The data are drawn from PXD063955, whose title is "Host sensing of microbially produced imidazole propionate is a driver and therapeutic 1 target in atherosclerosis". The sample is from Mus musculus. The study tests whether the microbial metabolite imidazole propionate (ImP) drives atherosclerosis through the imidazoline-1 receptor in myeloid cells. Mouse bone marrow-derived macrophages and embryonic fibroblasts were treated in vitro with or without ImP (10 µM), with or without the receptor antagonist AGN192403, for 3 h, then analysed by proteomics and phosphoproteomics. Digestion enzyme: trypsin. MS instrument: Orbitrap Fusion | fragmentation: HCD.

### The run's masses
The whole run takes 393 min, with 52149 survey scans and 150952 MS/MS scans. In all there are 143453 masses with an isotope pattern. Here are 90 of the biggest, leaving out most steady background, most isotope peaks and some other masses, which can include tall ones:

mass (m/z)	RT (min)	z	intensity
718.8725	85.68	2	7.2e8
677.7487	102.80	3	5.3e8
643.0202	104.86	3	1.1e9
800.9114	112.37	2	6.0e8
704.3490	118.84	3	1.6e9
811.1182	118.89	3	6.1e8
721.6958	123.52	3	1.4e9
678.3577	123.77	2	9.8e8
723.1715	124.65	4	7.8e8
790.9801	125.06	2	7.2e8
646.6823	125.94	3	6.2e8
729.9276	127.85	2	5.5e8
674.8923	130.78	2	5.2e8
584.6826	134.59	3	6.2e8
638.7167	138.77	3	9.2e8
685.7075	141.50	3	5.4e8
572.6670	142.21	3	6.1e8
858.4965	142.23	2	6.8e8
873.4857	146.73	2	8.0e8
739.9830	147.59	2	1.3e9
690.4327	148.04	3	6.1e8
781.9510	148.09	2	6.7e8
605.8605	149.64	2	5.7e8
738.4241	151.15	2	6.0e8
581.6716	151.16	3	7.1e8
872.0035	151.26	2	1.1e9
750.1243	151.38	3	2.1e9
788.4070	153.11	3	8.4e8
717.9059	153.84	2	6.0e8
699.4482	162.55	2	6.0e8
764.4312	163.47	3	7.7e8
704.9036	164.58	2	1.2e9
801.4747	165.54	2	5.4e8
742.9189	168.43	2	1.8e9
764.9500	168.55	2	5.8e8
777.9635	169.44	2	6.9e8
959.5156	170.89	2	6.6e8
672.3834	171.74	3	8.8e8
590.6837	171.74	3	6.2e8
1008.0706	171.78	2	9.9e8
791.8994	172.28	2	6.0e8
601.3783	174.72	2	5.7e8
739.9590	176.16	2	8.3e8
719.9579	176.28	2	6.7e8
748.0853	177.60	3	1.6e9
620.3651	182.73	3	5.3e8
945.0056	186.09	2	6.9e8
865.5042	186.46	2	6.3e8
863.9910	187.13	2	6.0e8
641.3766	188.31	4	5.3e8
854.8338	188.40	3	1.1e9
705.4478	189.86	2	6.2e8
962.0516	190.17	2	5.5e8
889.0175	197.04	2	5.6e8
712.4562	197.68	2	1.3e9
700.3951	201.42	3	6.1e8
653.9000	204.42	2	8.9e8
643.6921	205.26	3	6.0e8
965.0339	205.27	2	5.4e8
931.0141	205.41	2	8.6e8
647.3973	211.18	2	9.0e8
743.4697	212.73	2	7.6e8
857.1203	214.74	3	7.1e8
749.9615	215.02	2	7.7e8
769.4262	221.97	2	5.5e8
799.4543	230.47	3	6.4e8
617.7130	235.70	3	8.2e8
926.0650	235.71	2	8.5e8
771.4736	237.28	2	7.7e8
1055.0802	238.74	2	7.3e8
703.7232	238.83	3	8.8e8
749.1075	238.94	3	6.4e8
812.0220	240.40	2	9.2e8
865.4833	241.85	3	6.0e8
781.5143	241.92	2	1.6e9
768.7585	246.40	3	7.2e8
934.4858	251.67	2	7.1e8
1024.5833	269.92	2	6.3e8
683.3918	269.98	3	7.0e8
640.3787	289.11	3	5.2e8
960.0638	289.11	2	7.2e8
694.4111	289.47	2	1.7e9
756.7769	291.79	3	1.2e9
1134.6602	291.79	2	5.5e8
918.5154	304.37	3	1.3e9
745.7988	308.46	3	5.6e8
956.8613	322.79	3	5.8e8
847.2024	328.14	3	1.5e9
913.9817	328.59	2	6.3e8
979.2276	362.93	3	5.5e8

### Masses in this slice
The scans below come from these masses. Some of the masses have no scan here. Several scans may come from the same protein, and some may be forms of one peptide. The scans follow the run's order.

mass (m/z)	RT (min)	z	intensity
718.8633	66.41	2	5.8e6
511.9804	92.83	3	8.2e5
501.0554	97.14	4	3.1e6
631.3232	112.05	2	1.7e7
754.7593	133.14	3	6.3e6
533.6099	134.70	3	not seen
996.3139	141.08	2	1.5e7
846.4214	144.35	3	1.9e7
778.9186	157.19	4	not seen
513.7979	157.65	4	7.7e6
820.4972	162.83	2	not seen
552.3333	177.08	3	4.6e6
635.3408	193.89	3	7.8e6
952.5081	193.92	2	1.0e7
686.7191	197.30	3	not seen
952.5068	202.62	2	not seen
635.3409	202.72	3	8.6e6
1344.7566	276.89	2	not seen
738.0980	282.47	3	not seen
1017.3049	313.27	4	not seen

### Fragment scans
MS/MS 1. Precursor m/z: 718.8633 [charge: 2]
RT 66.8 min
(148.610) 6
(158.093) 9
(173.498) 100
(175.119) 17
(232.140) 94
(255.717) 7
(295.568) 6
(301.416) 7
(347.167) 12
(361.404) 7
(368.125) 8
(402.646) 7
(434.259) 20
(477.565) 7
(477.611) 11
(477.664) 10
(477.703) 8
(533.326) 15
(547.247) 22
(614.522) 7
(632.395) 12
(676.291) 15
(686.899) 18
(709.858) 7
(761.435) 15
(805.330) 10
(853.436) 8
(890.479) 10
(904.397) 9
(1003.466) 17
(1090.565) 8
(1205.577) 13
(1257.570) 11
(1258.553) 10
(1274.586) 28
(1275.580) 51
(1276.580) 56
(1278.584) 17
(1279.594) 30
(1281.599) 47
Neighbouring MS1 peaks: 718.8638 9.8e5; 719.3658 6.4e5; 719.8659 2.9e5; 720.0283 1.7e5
Peak labels:
y1 175.119
y2 232.140
y5 547.247
y6 676.291
y7 805.330
b5 761.435
b6 890.479
b9 1205.577
y1-17 158.093
parent-18(2+) 709.858
Assignment: [TMTpro]-GRGGEEEGEGR, 0.50

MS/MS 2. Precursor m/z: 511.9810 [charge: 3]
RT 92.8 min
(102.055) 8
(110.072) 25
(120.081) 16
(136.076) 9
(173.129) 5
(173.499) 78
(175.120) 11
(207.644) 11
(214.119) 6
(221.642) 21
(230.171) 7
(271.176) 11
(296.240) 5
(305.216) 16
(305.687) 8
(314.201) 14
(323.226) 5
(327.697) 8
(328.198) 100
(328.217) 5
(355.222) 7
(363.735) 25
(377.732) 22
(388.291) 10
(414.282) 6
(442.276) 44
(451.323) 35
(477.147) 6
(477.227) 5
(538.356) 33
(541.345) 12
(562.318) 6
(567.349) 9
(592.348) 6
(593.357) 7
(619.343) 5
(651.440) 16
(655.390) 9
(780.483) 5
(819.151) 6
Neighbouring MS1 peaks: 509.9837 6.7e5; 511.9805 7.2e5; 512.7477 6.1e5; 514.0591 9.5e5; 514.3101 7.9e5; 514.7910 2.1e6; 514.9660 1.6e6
Peak labels:
y1 451.323
y2 538.356
y3 651.440
y4 780.483
b1 442.276
b1(2+) 221.642
b2 541.345
b2(2+) 271.176
b3 655.390
b3(2+) 328.198
b4(2+) 377.732
a1 414.282
int VN 214.119
E immonium 102.055
H immonium 110.072
cleaved tag 305.216
Assignment: [TMTpro]-HVNVELSK[TMTpro], 0.99

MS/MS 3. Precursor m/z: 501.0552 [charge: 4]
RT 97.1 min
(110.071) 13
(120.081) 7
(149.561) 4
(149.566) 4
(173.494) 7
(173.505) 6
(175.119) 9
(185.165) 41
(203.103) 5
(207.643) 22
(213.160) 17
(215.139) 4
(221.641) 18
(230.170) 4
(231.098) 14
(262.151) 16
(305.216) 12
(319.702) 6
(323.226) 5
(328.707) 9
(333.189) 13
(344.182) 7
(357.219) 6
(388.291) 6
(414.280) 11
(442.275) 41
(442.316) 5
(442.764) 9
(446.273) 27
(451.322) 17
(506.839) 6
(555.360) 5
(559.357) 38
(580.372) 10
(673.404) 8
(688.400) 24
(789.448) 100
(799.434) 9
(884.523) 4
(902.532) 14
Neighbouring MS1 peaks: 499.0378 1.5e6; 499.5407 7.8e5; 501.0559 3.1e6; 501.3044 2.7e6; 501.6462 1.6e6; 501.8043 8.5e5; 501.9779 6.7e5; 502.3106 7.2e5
Peak labels:
y1 451.322
y2(2+) 442.316
y3(2+) 506.839
y4(2+) 580.372
y6(2+) 673.404
b1 442.275
b1(2+) 221.641
b2 555.360
b3(2+) 328.707
b4(2+) 357.219
b3-18(2+) 319.702
a1 414.280
H immonium 110.071
F immonium 120.081
cleaved tag 305.216
Assignment: [TMTpro]-HLTGEFEK[TMTpro]K[TMTpro], 0.99

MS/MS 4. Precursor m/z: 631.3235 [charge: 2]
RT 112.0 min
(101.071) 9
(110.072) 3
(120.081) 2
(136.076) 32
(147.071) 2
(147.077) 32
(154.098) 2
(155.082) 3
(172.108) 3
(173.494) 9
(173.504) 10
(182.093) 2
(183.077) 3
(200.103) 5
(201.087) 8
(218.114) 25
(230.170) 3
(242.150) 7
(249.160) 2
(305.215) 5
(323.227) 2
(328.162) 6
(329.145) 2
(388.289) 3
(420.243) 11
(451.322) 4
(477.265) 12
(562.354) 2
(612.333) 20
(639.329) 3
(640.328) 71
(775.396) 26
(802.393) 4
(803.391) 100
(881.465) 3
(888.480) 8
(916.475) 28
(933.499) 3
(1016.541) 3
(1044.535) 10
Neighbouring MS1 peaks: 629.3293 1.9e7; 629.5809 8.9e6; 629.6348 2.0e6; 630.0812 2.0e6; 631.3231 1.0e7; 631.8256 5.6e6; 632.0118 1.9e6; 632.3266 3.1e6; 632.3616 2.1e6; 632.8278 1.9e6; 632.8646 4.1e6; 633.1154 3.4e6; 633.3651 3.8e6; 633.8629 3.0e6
Peak labels:
y1 147.077
y2 218.114
b1 420.243
b2 477.265
b3 640.328
b4 803.391
b5 916.475
b6 1044.535
y2-18 200.103
y2-17 201.087
y3-18 328.162
y3-17 329.145
a3 612.333
a4 775.396
a5 888.480
a6 1016.541
int IQ 242.150
Q immonium 101.071
Y immonium 136.076
cleaved tag 305.215
Assignment: [TMTpro]-DGYYIQAQ, 0.99

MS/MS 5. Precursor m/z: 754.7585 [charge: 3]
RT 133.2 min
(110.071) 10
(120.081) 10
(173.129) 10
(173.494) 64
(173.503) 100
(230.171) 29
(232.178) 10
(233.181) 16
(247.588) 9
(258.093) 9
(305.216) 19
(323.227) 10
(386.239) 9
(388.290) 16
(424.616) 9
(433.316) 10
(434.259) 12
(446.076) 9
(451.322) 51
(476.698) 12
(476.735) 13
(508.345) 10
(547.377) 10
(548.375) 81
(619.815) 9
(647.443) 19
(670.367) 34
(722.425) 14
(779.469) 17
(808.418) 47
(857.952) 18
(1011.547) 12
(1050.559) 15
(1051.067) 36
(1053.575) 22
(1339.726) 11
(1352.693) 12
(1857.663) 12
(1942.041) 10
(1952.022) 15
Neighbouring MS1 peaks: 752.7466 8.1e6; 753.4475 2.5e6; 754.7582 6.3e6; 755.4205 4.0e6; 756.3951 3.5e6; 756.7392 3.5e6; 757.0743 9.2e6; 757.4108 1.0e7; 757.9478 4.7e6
Peak labels:
y1 451.322
y2 548.375
y3 647.443
b1 434.259
b6 1339.726
b6(2+) 670.367
b8(2+) 808.418
b9(2+) 857.952
F immonium 120.081
cleaved tag 305.216
Assignment: [TMTpro]-EC[Carbamidomethyl]K[TMTpro]PTDFEVPK[TMTpro], 0.99

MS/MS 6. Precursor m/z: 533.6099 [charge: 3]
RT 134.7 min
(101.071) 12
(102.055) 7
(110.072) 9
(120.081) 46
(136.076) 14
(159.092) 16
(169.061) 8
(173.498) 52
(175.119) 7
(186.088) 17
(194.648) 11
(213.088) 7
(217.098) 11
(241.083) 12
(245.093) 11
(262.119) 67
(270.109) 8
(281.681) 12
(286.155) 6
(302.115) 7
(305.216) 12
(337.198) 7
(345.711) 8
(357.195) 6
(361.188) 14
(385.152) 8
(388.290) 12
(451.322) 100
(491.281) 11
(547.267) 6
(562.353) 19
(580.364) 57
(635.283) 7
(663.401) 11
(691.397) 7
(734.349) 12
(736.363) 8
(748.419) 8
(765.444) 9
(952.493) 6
Peak labels:
y1 451.322
y2 580.364
y4 765.444
b2 262.119
b3 361.188
b4 547.267
y2-18 562.353
y2-18(2+) 281.681
y3-17 691.397
y3-18(2+) 345.711
y4-17 748.419
b2-17 245.093
int GQ 186.088
int VW 286.155
int WD 302.115
Q immonium 101.071
E immonium 102.055
F immonium 120.081
W immonium 159.092
cleaved tag 305.216
Assignment: FNVWDTAGQEK[TMTpro], 0.99

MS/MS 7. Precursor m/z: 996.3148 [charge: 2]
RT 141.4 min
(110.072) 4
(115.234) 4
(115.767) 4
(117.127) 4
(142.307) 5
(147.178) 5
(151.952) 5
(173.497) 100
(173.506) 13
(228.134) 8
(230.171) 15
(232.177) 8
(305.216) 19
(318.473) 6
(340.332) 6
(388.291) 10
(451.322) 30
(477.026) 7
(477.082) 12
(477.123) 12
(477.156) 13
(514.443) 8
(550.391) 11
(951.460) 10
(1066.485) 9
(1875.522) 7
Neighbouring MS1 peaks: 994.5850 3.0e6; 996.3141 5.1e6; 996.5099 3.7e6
Peak labels: -
Assignment: not identified

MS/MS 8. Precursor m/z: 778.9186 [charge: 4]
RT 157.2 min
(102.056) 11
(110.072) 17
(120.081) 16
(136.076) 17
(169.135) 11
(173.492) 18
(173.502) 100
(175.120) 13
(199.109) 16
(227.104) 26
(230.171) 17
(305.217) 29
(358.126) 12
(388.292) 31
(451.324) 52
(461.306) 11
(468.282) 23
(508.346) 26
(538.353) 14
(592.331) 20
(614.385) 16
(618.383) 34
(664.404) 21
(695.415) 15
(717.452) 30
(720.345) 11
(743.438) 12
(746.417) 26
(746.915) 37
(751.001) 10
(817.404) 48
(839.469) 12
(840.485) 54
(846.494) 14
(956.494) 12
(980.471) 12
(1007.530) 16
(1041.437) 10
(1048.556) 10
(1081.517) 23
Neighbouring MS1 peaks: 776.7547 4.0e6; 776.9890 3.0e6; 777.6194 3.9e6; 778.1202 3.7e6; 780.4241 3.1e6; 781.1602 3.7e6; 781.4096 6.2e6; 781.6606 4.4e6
Peak labels:
y1 451.324
y2 614.385
y3 743.438
y4 840.485
b3 618.383
b4 717.452
b5 846.494
b7 1048.556
int ENYK[TMTpro] 839.469
E immonium 102.056
Y immonium 136.076
cleaved tag 305.217
Assignment: [TMTpro]-EAIVESDSEAENYK[TMTpro]VPEYK[TMTpro], 0.90

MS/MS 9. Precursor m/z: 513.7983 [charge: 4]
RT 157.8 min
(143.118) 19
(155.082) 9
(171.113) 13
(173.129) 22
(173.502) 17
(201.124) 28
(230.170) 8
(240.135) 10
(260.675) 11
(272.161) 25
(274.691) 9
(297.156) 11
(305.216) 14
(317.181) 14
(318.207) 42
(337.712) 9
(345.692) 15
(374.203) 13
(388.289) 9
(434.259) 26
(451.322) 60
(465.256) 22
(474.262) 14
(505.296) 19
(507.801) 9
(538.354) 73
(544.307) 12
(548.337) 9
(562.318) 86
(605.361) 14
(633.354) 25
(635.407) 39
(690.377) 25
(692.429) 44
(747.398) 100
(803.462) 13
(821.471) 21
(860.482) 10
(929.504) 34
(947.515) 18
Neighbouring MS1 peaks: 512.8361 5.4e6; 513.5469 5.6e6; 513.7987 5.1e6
Peak labels:
y1 451.322
y2 538.354
y3 635.407
y3(2+) 318.207
y4 692.429
y5 821.471
b1 434.259
b2 505.296
b3 562.318
b4 633.354
b5 690.377
b6 747.398
b7 860.482
b8 947.515
y2-18(2+) 260.675
y4-18(2+) 337.712
y5-18 803.462
b3-18 544.307
b8-18 929.504
a4 605.361
int GL-28 143.118
int GP 155.082
int GL 171.113
int LS-28 173.129
int LS 201.124
int SIA 272.161
cleaved tag 305.216
Assignment: [TMTpro]-EAGAGGLSIAVEGPSK[TMTpro] isolated at M+1, 0.90

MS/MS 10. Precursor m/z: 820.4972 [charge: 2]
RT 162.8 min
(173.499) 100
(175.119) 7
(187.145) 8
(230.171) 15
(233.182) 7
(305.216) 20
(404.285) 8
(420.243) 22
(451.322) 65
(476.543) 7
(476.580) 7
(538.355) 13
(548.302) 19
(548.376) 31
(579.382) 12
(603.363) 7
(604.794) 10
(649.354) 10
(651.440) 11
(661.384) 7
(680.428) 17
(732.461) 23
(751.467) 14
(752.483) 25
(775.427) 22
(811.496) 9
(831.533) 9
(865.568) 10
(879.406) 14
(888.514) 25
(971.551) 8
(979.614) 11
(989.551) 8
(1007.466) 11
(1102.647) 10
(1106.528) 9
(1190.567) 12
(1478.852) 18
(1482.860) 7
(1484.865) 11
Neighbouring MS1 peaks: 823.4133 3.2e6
Peak labels:
y1 451.322
y2 538.355
y3 651.440
y4 752.483
y5 865.568
y6 979.614
b1 420.243
b2 548.302
b3 661.384
b4 775.427
b5 888.514
b7 1102.647
b6-18 971.551
parent-18(2+) 811.496
cleaved tag 305.216
Assignment: [TMTpro]-DQLNITLSK[TMTpro], 0.99

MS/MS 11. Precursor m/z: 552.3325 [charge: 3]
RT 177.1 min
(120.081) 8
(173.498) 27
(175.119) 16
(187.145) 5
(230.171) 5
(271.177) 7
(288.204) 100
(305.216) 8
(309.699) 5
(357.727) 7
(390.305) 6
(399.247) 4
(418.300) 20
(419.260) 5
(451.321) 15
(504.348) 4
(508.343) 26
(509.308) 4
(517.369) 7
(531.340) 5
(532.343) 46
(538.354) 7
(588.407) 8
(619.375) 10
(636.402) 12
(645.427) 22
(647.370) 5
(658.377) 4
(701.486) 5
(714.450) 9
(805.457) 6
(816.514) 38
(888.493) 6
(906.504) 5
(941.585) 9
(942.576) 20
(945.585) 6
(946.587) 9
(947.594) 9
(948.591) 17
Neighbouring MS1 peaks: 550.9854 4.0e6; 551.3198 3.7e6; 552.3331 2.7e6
Peak labels:
y1 451.321
y2 508.343
y3 636.402
b2 419.260
b3 532.343
b4 645.427
b5 805.457
b6 906.504
y3-17 619.375
b6-18 888.493
a3 504.348
cleaved tag 305.216
Assignment: [TMTpro]-GGLLC[Carbamidomethyl]TLQGK[TMTpro], 0.99

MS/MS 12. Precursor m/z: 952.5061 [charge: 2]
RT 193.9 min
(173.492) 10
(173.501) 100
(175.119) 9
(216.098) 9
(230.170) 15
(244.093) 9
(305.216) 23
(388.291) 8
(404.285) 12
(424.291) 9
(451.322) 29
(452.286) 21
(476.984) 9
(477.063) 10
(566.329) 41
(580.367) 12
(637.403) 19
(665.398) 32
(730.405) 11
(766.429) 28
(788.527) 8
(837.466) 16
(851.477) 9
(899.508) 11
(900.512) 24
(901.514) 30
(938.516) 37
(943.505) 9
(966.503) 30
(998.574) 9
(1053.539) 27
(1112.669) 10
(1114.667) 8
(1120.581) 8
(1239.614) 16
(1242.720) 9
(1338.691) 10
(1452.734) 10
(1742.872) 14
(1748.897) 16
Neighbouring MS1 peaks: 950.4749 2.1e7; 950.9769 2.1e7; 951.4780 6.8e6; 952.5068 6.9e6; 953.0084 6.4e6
Peak labels:
y1 451.322
y2 580.367
y4 766.429
y5 837.466
y6 938.516
y7 1053.539
y8 1239.614
y9 1338.691
y10 1452.734
b1 452.286
b2 566.329
b3 665.398
b4 851.477
b5 966.503
b7-18 1120.581
a1 424.291
a3 637.403
parent-18(2+) 943.505
cleaved tag 305.216
Assignment: [TMTpro]-FNVWDTAGQ[Deamidated]EK[TMTpro], 0.98

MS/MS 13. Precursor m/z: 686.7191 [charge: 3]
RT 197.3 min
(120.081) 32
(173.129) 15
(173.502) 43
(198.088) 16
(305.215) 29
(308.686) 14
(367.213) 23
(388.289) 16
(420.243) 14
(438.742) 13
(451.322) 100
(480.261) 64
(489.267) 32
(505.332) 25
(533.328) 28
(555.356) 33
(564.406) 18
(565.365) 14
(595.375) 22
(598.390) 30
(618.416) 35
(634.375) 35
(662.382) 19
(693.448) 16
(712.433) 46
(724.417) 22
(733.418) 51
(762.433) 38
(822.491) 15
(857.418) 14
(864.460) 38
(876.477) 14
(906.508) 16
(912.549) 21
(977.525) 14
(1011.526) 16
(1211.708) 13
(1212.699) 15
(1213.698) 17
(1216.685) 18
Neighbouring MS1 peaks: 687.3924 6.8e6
Peak labels:
y1 451.322
y3 595.375
y4 724.417
b2 505.332
b3 618.416
b5 906.508
cleaved tag 305.215
Assignment: [TMTpro]-SIIC[Carbamidomethyl]QIDTVEGSK[TMTpro], 0.99
Probable co-eluting peptide: [TMTpro]-DLTQNTAVSINFK[TMTpro] [z=3] - b2 533.328, y2 598.390, b3 634.375, y3 712.433, b4 762.433, b5 876.477, y5 912.549, b6 977.525

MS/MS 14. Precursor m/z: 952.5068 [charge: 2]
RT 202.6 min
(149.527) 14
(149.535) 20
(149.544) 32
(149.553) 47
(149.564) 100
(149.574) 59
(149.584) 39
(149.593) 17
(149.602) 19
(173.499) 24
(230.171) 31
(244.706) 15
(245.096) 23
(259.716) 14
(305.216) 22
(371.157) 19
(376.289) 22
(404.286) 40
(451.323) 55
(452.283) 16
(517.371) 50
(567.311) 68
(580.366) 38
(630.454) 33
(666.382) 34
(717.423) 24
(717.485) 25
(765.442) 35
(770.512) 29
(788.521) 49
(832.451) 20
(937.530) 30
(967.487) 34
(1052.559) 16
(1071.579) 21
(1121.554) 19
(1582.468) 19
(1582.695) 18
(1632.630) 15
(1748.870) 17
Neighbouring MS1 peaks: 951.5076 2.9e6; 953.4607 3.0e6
The same precursor as scan 12, but 9 min later. A modification may sit on another residue here, which would move the fragments between the two sites. The peaks in common include that scan's b1, y1 and y2.
Peak labels:
y1 451.323
y2 580.366
y4 765.442
y6 937.530
y7 1052.559
b1 452.283
b2 567.311
b3 666.382
b5 967.487
b7-18 1121.554
cleaved tag 305.216
Assignment: [TMTpro]-FN[Deamidated]VWDTAGQEK[TMTpro], 0.99

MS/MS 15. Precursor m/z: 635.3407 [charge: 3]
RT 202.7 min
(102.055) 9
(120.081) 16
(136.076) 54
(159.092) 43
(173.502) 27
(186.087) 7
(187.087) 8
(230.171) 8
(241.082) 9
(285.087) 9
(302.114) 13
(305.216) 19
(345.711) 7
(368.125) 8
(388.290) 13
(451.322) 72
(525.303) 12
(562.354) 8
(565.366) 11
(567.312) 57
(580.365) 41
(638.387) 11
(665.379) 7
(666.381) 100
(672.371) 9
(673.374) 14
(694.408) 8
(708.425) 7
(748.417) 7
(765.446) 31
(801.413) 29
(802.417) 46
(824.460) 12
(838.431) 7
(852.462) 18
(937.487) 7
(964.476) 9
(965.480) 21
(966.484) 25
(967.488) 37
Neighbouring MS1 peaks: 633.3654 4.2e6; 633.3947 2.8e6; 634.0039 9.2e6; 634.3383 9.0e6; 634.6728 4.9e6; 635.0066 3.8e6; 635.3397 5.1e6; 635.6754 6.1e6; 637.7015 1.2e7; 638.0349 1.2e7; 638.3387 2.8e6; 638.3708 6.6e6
Same neutral mass as scan 14, in a different charge state and at about the same time. Shared peaks include scan 14's b2, b3, b5, y1, y2 and y4.
Peak labels:
y1 451.322
y2 580.365
y3 708.425
y4 765.446
b2 567.312
b3 666.381
b4 852.462
b5 967.488
y2-18 562.354
y3-18(2+) 345.711
y4-17 748.417
a3 638.387
int GQ 186.087
int WD 302.114
E immonium 102.055
F immonium 120.081
W immonium 159.092
cleaved tag 305.216
Assignment: [TMTpro]-FN[Deamidated]VWDTAGQEK[TMTpro], 0.98

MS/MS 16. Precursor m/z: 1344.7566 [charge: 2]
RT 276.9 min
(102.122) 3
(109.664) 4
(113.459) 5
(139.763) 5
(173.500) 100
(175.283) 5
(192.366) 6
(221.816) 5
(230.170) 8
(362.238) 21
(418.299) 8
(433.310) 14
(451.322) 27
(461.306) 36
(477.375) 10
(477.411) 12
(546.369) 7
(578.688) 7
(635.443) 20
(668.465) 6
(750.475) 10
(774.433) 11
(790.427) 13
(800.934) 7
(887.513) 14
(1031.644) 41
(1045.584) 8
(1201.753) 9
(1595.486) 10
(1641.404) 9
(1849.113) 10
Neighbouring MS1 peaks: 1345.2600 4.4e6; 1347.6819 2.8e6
Peak labels:
y1 451.322
y3 635.443
y4 750.475
y7 1031.644
y9 1201.753
b1 362.238
b2 461.306
b5 774.433
b6 887.513
b8 1045.584
a2 433.310
Assignment: [TMTpro]-GVPESLASGEGAGAGLPALDLAK[TMTpro], 0.90

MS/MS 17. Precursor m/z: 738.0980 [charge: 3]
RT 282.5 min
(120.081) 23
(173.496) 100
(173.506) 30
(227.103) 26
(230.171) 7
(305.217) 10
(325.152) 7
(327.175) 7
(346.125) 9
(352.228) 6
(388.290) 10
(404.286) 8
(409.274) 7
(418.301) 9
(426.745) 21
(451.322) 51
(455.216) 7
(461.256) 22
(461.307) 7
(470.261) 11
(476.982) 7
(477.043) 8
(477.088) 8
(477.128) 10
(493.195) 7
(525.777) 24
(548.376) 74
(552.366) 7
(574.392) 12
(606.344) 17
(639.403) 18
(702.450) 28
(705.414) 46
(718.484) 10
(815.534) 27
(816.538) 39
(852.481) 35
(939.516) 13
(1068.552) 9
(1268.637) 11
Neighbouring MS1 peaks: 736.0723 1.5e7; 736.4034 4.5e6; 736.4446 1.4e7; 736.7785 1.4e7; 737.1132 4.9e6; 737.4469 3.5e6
Peak labels:
y1 451.322
y2 548.376
y4 718.484
b3 606.344
b4 705.414
b5 852.481
b6 939.516
b7 1068.552
b9 1268.637
int SEE 346.125
int FSEE 493.195
F immonium 120.081
cleaved tag 305.217
Assignment: [TMTpro]-TEAVFSEEALIGIPK[TMTpro], 0.99

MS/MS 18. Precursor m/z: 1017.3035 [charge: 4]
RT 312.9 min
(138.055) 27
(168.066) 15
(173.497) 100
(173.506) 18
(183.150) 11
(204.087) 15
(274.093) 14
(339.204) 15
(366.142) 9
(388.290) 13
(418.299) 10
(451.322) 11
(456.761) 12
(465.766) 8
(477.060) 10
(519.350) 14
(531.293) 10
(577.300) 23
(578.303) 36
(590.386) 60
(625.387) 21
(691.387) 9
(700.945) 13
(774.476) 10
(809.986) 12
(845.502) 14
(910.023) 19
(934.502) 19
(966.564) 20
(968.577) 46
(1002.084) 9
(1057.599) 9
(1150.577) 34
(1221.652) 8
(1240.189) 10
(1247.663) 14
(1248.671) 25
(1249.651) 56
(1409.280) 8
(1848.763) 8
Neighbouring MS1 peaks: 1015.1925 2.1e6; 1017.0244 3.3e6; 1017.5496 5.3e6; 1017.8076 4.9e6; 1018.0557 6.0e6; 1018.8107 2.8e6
Peak labels:
y1 451.322
y3 625.387
y6 968.577
y7(2+) 700.945
y9(2+) 809.986
y10(2+) 845.502
y11(2+) 910.023
y12(2+) 966.564
y13(2+) 1002.084
y17(2+) 1240.189
y20(2+) 1409.280
b1 418.299
b2 519.350
b3 590.386
b5 774.476
b6 934.502
b8 1150.577
b9 1249.651
y14-17(2+) 1057.599
a9 1221.652
int PLQ 339.204
Assignment: [TMTpro]-LTAPSC[Carbamidomethyl]SEVPLQGYQQALEASMK[TMTpro]PFVSSK[TMTpro], 0.99

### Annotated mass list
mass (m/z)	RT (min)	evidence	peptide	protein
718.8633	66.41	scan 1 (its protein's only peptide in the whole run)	[TMTpro]-GRGGEEEGEGR (uncertain)	Svip, if the peptide is right (rests on one peptide)
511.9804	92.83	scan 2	[TMTpro]-HVNVELSK[TMTpro]	Vps13a
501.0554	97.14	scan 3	[TMTpro]-HLTGEFEK[TMTpro]K[TMTpro]	Ran
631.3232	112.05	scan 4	[TMTpro]-DGYYIQAQ	Ran (or a close relative)
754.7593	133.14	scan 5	[TMTpro]-EC[Carbamidomethyl]K[TMTpro]PTDFEVPK[TMTpro]	Nop9
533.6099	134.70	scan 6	FNVWDTAGQEK[TMTpro]	Ran (or a close relative)
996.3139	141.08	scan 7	unknown	-
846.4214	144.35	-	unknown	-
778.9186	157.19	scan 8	[TMTpro]-EAIVESDSEAENYK[TMTpro]VPEYK[TMTpro]	Vps13a
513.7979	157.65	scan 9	[TMTpro]-EAGAGGLSIAVEGPSK[TMTpro] isolated at M+1	Flnb (or a close relative)
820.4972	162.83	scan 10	[TMTpro]-DQLNITLSK[TMTpro]	Vps13a
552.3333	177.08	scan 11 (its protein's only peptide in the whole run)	[TMTpro]-GGLLC[Carbamidomethyl]TLQGK[TMTpro]	Gpaa1 (rests on one peptide)
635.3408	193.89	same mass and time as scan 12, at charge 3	[TMTpro]-FNVWDTAGQ[Deamidated]EK[TMTpro]	Ran (or a close relative)
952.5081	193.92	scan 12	[TMTpro]-FNVWDTAGQ[Deamidated]EK[TMTpro]	Ran (or a close relative)
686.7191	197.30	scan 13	[TMTpro]-SIIC[Carbamidomethyl]QIDTVEGSK[TMTpro]	Vps13a
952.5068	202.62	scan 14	[TMTpro]-FN[Deamidated]VWDTAGQEK[TMTpro]	Ran (or a close relative)
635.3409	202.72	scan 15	[TMTpro]-FN[Deamidated]VWDTAGQEK[TMTpro]	Ran (or a close relative)
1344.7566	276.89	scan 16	[TMTpro]-GVPESLASGEGAGAGLPALDLAK[TMTpro]	Ddah2
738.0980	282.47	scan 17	[TMTpro]-TEAVFSEEALIGIPK[TMTpro]	Mecr
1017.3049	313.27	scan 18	[TMTpro]-LTAPSC[Carbamidomethyl]SEVPLQGYQQALEASMK[TMTpro]PFVSSK[TMTpro]	Mecr

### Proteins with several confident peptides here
- Scans 2, 8, 10 and 13: 4 peptides of Intermembrane lipid transfer protein VPS13A (Vps13a, Q5H8C4). These scans cover residues 743-750, 1805-1823, 1832-1840 and 1969-1981 of its 3166 residues.
- Scans 3, 4, 6, 12, 14 and 15: 3 peptides of GTP-binding nuclear protein Ran (Ran, P62827). These scans cover residues 30-38, 61-71 and 77-84 of its 216 residues. 2 of the peptides could also come from a close relative.
- Scans 17 and 18: 2 peptides of Enoyl-[acyl-carrier-protein] reductase, mitochondrial (Mecr, Q9DCS3). These scans cover residues 140-154 and 340-368 of its 373 residues.